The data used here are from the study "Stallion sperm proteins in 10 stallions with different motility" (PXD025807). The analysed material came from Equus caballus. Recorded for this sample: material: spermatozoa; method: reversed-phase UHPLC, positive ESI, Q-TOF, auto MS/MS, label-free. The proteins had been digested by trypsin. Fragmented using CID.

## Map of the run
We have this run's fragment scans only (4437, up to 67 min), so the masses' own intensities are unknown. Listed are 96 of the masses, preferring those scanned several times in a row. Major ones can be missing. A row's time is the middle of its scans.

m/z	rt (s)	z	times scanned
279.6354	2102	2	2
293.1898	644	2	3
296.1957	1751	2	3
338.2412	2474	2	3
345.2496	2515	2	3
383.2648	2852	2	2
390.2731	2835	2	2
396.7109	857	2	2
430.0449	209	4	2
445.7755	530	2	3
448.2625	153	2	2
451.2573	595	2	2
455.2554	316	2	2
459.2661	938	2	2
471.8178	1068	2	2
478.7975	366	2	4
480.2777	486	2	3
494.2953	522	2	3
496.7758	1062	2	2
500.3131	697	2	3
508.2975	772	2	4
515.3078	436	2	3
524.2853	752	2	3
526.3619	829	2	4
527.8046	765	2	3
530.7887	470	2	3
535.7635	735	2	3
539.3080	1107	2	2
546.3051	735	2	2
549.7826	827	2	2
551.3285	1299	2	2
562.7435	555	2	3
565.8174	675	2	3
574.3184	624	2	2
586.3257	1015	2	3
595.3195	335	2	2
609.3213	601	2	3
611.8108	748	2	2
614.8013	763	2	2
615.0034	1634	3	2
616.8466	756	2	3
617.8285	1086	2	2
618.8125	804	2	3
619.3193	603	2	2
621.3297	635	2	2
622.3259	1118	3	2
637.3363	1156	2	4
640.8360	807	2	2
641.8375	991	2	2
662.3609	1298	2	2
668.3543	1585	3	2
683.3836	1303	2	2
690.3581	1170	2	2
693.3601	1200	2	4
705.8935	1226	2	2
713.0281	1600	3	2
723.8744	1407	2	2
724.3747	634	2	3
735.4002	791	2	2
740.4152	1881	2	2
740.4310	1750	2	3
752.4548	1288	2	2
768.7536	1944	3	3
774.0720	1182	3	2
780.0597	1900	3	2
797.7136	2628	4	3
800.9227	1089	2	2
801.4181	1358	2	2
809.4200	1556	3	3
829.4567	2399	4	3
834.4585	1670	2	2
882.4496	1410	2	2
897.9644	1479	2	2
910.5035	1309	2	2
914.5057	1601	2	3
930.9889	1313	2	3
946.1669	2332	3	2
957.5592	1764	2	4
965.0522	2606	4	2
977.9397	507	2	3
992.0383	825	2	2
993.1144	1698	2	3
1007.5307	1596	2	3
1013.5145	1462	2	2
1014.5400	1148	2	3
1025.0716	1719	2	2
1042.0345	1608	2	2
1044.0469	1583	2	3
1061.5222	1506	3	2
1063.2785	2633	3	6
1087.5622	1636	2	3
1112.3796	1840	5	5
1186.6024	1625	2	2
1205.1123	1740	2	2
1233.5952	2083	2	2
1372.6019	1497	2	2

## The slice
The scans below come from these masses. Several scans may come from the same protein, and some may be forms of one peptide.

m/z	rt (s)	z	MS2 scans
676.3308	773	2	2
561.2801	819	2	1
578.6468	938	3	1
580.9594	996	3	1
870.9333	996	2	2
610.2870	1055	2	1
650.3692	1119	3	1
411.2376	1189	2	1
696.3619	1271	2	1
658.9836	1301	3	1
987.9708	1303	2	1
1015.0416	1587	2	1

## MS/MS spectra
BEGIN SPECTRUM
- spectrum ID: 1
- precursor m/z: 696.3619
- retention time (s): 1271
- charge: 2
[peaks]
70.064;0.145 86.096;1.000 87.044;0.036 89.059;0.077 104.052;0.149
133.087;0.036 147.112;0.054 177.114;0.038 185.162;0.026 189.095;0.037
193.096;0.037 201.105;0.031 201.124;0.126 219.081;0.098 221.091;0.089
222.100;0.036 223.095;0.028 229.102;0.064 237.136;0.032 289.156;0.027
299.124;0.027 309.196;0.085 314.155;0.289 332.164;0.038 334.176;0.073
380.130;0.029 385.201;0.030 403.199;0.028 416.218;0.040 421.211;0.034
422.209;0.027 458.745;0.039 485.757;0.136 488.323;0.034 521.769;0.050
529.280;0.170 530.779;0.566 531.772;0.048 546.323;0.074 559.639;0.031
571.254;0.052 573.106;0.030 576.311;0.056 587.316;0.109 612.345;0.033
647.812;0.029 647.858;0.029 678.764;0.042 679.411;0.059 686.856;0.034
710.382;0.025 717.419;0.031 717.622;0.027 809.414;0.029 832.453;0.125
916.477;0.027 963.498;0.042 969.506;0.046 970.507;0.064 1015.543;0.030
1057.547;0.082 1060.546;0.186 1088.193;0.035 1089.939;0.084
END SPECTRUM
Putative peptide: MSIPMDGTAVITR
Est. probability: 90%
Other contenders: n/a
Protein: BTB domain-containing protein (LOC100066986, F7A6Z7)
Peak assignments:
488.323,y4
717.419,y7
832.453,y8
963.498,y9
1060.546,y10
530.779,y10²⁺
587.316,y11²⁺
219.081,b2
332.164,b3
521.769,y10-H2O²⁺
314.155,b3-H2O
201.105,PM-CO internal
201.124,SI internal
229.102,PM internal
70.064,Imm-P
86.096,Imm-L/I
104.052,Imm-M

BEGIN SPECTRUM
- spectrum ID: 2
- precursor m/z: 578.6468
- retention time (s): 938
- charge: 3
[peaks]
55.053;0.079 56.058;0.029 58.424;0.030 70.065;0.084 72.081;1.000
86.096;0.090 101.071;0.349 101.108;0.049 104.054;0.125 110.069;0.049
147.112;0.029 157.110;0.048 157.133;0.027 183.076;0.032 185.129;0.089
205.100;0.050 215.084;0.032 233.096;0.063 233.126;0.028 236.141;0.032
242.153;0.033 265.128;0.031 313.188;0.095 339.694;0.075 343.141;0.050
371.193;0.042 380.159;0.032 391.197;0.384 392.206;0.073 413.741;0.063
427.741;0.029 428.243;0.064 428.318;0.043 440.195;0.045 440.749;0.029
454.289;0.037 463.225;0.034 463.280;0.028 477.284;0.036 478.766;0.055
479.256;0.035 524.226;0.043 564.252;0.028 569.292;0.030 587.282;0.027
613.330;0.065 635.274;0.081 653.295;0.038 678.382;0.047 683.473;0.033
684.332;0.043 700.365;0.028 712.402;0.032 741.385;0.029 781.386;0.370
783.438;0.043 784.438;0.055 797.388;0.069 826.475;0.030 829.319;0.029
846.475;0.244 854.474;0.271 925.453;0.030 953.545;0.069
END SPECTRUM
Putative peptide: LLRDDVAAVPDDVHAK
Est. probability: 90%
Other contenders: n/a
Protein: Heat shock protein beta-9 (HSPB9, A0A9L0TKD9)
Peak assignments:
147.112,y1
684.332,y6
781.386,y7
391.197,y7²⁺
613.330,b5
712.402,b6
783.438,b7
854.474,b8
427.741,b8²⁺
953.545,b9
826.475,a8
242.153,VAA internal
70.065,Imm-P
72.081,Imm-V
86.096,Imm-L/I
101.108,Imm-K
110.069,Imm-H

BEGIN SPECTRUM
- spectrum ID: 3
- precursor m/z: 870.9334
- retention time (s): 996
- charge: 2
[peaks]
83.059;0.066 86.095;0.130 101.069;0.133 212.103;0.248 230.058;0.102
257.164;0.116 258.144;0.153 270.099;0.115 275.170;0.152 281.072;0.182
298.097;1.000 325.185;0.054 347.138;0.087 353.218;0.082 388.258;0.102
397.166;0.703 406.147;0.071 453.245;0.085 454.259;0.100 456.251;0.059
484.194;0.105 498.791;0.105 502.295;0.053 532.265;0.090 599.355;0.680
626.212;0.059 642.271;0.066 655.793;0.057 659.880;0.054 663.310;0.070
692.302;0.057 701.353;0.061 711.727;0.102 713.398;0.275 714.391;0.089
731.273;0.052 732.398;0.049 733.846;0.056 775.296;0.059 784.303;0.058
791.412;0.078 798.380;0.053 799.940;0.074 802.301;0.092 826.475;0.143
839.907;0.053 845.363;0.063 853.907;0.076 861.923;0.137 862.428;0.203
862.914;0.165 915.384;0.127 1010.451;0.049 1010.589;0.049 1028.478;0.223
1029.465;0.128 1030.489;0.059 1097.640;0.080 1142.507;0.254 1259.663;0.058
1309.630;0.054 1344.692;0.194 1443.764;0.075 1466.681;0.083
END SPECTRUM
Putative peptide: C[+57.0215]HVSC[+57.0215]SALLNPNLQK
Est. probability: 99%
Other contenders: n/a
Protein: Lysozyme A (LYZL4, F6ZMI7)
Peak assignments:
275.170,y2
388.258,y3
502.295,y4
599.355,y5
713.398,y6
826.475,y7
1010.589,y9
1097.640,y10
1344.692,y12
1443.764,y13
298.097,b2
397.166,b3
484.194,b4
731.273,b6
802.301,b7
915.384,b8
1028.478,b9
1142.507,b10
1466.681,b13
733.846,b13²⁺
257.164,y2-H2O
258.144,y2-NH3
626.212,b5-H2O
1010.451,b9-H2O
270.099,a2
861.923,precursor-H2O²⁺
862.428,precursor-NH3²⁺
212.103,NP internal
325.185,LNP internal
347.138,VSC[+57.0215] internal
453.245,PNLQ internal
86.095,Imm-L/I

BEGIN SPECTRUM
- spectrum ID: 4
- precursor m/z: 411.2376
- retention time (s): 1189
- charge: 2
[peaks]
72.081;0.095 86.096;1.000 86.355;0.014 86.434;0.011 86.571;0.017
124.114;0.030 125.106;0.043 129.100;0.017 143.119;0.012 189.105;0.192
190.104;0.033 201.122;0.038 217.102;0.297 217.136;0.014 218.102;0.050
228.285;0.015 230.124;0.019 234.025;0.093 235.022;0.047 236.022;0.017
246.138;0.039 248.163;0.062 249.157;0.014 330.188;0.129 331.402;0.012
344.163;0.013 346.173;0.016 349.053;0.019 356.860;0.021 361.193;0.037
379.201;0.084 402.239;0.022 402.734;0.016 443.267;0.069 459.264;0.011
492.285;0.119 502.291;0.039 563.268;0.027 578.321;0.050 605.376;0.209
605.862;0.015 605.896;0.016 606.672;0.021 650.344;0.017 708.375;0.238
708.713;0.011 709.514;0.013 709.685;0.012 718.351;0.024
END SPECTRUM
Putative peptide: LCLIMTK
Est. probability: 95%
Other contenders: n/a
Protein: A-kinase anchoring protein 4 (AKAP4, F6Y5Z4)
Peak assignments:
248.163,y2
379.201,y3
492.285,y4
605.376,y5
708.375,y6
217.102,b2
330.188,b3
443.267,b4
361.193,y3-H2O
346.173,y6-NH3²⁺
189.105,a2
459.264,LIMT internal
86.096,Imm-L/I

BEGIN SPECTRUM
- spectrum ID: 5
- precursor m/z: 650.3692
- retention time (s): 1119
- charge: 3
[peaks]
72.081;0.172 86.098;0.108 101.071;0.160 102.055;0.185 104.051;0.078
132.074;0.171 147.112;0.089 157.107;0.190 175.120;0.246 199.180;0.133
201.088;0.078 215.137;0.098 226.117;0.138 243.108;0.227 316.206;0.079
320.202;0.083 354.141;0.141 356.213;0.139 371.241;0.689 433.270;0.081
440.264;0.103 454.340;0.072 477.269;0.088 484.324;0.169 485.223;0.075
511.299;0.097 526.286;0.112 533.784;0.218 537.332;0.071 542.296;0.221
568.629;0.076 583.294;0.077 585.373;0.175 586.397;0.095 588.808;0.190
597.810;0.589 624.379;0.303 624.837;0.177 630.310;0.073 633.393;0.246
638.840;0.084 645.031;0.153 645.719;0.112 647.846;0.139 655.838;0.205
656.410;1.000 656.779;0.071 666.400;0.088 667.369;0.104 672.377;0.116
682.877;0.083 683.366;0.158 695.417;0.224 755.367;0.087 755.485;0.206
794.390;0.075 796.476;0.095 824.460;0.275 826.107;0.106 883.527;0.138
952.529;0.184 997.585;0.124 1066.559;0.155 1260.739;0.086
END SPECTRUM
Putative peptide: RPSVALAEQNQVATLPVR
Est. probability: 99%
Other contenders: n/a
Protein: Heat shock protein beta-9 (HSPB9, A0A9L0TKD9)
Peak assignments:
175.120,y1
371.241,y3
484.324,y4
585.373,y5
656.410,y6
755.485,y7
883.527,y8
997.585,y9
440.264,b4
511.299,b5
624.379,b6
695.417,b7
824.460,b8
952.529,b9
1066.559,b10
533.784,b10²⁺
597.810,b11²⁺
682.877,b13²⁺
157.107,y1-H2O
433.270,y8-H2O²⁺
588.808,b11-H2O²⁺
638.840,b12-NH3²⁺
201.088,AE internal
243.108,QN internal
72.081,Imm-V
86.098,Imm-L/I
101.071,Imm-Q
102.055,Imm-E

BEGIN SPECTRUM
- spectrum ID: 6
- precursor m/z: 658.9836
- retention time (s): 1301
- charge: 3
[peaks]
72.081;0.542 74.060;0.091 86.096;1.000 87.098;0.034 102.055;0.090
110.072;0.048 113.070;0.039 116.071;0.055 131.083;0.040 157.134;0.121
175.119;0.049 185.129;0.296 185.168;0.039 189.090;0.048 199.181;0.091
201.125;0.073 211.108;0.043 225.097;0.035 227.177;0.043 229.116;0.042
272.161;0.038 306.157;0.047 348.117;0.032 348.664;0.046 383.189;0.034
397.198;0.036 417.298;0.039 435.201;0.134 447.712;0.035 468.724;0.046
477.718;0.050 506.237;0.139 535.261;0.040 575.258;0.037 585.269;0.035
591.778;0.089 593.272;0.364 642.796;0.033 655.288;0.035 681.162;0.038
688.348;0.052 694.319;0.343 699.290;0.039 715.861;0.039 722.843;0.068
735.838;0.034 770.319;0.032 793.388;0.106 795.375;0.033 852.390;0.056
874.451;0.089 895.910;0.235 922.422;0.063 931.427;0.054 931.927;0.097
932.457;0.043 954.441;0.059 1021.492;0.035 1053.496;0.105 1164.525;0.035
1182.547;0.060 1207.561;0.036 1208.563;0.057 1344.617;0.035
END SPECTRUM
Putative peptide: IASEMVHDAVEVTSAEMR
Est. probability: 99%
Other contenders: n/a
Protein: A-kinase anchoring protein 4 (AKAP4, F6Y5Z4)
Peak assignments:
175.119,y1
306.157,y2
435.201,y3
506.237,y4
593.272,y5
694.319,y6
793.388,y7
397.198,y7²⁺
922.422,y8
1021.492,y9
1207.561,y11
1344.617,y12
852.390,y15²⁺
895.910,y16²⁺
931.427,y17²⁺
185.129,b2
272.161,b3
954.441,b9
477.718,b9²⁺
1053.496,b10
1182.547,b11
591.778,b11²⁺
575.258,y5-H2O
383.189,b4-H2O
1164.525,b11-H2O
157.134,a2
201.125,VT internal
72.081,Imm-V
74.060,Imm-T
86.096,Imm-L/I
102.055,Imm-E
110.072,Imm-H
87.098,Imm-L/I+i
931.927,y17²⁺+i

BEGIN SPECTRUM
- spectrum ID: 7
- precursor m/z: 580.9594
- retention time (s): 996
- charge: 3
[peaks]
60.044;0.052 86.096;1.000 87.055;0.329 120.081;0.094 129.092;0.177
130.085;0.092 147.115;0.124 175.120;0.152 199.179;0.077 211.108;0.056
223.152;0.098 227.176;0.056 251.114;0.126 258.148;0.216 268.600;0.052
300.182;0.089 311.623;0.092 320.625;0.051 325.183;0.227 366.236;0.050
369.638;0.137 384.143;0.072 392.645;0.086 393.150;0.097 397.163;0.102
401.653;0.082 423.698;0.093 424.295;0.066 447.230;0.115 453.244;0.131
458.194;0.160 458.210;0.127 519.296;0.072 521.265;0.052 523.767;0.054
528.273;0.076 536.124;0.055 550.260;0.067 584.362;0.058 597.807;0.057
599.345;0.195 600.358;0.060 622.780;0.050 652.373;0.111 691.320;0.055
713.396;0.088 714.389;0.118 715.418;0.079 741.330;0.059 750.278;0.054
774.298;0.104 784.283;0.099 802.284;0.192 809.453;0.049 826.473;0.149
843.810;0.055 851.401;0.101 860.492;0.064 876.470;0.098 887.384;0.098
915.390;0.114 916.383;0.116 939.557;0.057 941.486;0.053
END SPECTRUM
Same neutral mass as scan 3, at another charge and at about the same time. Shared peaks include scan 3's b3, b7, b8, y5, y6 and y7.
Putative peptide: C[+57.0215]HVSC[+57.0215]SALLNPNLQK
Est. probability: 90%
Other contenders: n/a
Protein: Lysozyme A (LYZL4, F6ZMI7)
Peak assignments:
147.115,y1
599.345,y5
300.182,y5²⁺
713.396,y6
826.473,y7
939.557,y8
397.163,b3
802.284,b7
401.653,b7²⁺
915.390,b8
458.194,b8²⁺
130.085,y1-NH3
258.148,y2-NH3
809.453,y7-NH3
784.283,b7-H2O
392.645,b7-H2O²⁺
774.298,a7
887.384,a8
199.179,LL-CO internal
227.176,LL internal
453.244,PNLQ internal
60.044,Imm-S
86.096,Imm-L/I
87.055,Imm-N

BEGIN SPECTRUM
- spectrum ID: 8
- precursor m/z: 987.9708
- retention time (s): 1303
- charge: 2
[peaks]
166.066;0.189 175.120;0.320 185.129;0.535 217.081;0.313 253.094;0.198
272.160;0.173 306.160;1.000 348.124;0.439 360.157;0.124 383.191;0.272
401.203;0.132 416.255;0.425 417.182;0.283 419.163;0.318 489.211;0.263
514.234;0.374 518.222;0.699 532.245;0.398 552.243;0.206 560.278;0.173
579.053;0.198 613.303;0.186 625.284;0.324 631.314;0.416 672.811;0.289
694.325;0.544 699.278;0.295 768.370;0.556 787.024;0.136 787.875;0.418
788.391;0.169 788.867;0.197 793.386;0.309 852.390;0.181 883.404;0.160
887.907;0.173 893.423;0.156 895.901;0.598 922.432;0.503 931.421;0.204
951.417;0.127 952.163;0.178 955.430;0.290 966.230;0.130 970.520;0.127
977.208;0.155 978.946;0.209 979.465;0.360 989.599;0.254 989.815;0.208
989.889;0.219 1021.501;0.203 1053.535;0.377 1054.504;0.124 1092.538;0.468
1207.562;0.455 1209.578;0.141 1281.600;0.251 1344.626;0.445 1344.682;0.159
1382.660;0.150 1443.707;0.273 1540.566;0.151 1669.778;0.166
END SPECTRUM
Same neutral mass as scan 6, in a different charge state and at about the same time. The peaks in common include scan 6's y7, y8, y9, y11, y12, y15²⁺, y16²⁺ and y17²⁺.
Putative peptide: IASEMVHDAVEVTSAEMR
Est. probability: 99%
Other contenders: n/a
Protein: A-kinase anchoring protein 4 (AKAP4, F6Y5Z4)
Peak assignments:
175.120,y1
306.160,y2
694.325,y6
793.386,y7
922.432,y8
1021.501,y9
1092.538,y10
1207.562,y11
1344.626,y12
672.811,y12²⁺
1443.707,y13
787.875,y14²⁺
852.390,y15²⁺
895.901,y16²⁺
931.421,y17²⁺
185.129,b2
272.160,b3
401.203,b4
532.245,b5
631.314,b6
768.370,b7
883.404,b8
1281.600,b12
1382.660,b13
1669.778,b16
489.211,y4-NH3
383.191,b4-H2O
514.234,b5-H2O
613.303,b6-H2O
979.465,precursor-NH3²⁺
217.081,SE internal
253.094,HD internal
348.124,SEM internal
360.157,EMV internal
419.163,ASEM internal

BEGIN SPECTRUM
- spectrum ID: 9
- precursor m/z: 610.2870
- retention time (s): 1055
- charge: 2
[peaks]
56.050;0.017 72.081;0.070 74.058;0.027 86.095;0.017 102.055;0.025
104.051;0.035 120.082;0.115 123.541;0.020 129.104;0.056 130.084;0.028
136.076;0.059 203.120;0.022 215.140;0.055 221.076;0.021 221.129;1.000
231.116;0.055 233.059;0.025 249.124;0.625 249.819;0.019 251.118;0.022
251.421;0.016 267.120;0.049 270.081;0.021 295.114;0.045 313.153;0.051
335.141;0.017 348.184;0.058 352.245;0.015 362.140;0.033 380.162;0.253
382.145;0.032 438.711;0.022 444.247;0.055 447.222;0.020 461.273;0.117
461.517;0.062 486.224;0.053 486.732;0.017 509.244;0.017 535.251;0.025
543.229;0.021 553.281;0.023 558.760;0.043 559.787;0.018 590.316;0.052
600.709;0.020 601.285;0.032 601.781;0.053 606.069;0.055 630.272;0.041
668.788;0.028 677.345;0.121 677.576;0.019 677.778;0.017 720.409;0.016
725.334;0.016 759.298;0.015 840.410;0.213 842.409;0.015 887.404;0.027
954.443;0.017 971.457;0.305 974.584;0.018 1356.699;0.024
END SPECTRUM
Putative peptide: TFMYSELSNK
Est. probability: 99%
Other contenders: n/a
Protein: A-kinase anchoring protein 4 (AKAP4, F6Y5Z4)
Peak assignments:
348.184,y3
461.273,y4
590.316,y5
677.345,y6
840.410,y7
971.457,y8
486.224,y8²⁺
249.124,b2
380.162,b3
543.229,b4
630.272,b5
759.298,b6
129.104,y1-H2O
130.084,y1-NH3
444.247,y4-NH3
231.116,b2-H2O
221.129,a2
601.285,precursor-H2O²⁺
601.781,precursor-NH3²⁺
382.145,MYS internal
86.095,Imm-L/I
102.055,Imm-E
104.051,Imm-M
120.082,Imm-F
136.076,Imm-Y

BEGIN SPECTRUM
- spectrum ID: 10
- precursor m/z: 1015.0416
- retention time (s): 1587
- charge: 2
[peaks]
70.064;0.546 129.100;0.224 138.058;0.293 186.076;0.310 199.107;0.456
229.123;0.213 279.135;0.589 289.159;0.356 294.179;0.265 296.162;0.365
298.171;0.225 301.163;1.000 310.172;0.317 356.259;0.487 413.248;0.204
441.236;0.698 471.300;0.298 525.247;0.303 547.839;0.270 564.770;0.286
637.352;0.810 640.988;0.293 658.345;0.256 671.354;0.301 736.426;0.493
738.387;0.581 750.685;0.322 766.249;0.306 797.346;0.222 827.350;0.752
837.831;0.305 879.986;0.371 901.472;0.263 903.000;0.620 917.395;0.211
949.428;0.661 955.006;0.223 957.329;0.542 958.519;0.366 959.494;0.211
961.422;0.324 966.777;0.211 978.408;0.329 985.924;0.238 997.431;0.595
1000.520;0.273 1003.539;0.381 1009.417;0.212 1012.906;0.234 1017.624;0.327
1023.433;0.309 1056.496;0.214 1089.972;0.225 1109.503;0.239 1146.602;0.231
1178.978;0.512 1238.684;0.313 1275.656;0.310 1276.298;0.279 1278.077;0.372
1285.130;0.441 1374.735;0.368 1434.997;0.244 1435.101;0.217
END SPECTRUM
Putative peptide: [+42.0106]-ALDVLTVEPLHQGPDINR
Est. probability: 90%
Other contenders: n/a
Protein: Dynein regulatory complex protein 10 (IQCD, A0A9L0TCF9)
Peak assignments:
289.159,y2
671.354,y6
1146.602,y10
1275.656,y11
1374.735,y12
738.387,y13²⁺
958.519,y17²⁺
441.236,b4
637.352,b6-H2O
736.426,b7-H2O
70.064,Imm-P

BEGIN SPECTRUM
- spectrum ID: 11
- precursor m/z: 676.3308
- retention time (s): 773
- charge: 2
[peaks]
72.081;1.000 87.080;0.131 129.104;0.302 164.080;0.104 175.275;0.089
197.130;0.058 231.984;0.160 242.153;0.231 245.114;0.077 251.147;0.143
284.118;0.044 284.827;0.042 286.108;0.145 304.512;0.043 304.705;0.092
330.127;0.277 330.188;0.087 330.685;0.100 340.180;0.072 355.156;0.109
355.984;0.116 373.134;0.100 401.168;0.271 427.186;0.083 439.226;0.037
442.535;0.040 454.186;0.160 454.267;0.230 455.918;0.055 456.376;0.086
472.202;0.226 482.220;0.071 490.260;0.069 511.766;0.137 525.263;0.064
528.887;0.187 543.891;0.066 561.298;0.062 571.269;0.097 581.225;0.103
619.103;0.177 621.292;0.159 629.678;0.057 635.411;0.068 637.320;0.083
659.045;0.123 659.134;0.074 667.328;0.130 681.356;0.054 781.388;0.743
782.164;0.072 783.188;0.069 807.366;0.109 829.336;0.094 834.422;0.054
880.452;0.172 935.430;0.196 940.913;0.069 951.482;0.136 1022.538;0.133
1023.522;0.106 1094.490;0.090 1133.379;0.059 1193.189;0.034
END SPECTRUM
Against scan 2, the neutral mass is about 382.27 Da lighter. Shared peaks include scan 2's y7. Shifted by that mass: that scan's b6 to 330.127 (b3 here), b7 to 401.168 (b4 here), b8 to 472.202 (b5 here), b9 to 571.269 (b6 here).
Putative peptide: DDVAAVPDDVHAK
Est. probability: 90%
Other contenders: n/a
Protein: Heat shock protein beta-9 (HSPB9, A0A9L0TKD9)
Peak assignments:
781.388,y7
880.452,y8
951.482,y9
1022.538,y10
511.766,y10²⁺
561.298,y11²⁺
330.127,b3
401.168,b4
472.202,b5
571.269,b6
454.186,b5-H2O
667.328,precursor-H2O²⁺
72.081,Imm-V

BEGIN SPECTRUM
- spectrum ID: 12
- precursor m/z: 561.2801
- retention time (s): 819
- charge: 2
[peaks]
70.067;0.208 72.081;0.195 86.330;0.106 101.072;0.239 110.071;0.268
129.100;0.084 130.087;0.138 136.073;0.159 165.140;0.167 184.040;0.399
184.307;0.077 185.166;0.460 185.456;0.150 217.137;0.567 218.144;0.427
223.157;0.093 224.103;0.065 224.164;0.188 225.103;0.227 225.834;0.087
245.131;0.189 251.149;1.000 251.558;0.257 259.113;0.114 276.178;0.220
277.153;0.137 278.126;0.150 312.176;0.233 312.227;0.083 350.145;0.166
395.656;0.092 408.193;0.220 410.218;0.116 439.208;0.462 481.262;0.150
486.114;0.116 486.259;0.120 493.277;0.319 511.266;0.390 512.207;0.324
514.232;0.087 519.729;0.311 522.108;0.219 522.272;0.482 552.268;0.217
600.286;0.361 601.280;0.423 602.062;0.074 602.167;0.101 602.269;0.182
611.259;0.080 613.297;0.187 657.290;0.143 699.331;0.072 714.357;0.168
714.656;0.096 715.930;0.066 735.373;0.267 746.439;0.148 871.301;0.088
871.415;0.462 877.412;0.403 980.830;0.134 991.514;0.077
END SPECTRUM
Putative peptide: MLYLSSDHR
Est. probability: 90%
Other contenders: n/a
Protein: Cilia and flagella associated protein 161 (CFAP161, F7ANL2)
Peak assignments:
312.176,y2
514.232,y4
714.357,y6
877.412,y7
439.208,y7²⁺
245.131,b2
408.193,b3
217.137,a2
552.268,precursor-H2O²⁺
110.071,Imm-H
136.073,Imm-Y

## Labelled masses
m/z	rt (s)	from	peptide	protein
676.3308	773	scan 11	DDVAAVPDDVHAK	HSPB9
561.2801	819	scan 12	MLYLSSDHR	CFAP161
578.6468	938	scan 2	LLRDDVAAVPDDVHAK	HSPB9
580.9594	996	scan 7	C[+57.0215]HVSC[+57.0215]SALLNPNLQK	LYZL4
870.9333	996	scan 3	C[+57.0215]HVSC[+57.0215]SALLNPNLQK	LYZL4
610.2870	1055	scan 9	TFMYSELSNK	AKAP4
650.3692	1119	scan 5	RPSVALAEQNQVATLPVR	HSPB9
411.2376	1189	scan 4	LCLIMTK	AKAP4
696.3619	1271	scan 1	MSIPMDGTAVITR	BTB domain-containing protein (F7A6Z7)
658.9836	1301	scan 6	IASEMVHDAVEVTSAEMR	AKAP4
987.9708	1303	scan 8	IASEMVHDAVEVTSAEMR	AKAP4
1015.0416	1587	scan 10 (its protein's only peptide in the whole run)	[+42.0106]-ALDVLTVEPLHQGPDINR	IQCD (rests on one peptide)

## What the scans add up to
- Scans 2, 5 and 11: 3 peptides of Heat shock protein beta-9 (HSPB9, A0A9L0TKD9). These scans cover residues 18-51 of its 160 residues.
- Scans 4, 6, 8 and 9: 3 peptides of A-kinase anchoring protein 4 (AKAP4, F6Y5Z4). These scans cover residues 262-279, 292-301 and 699-705 of its 848 residues.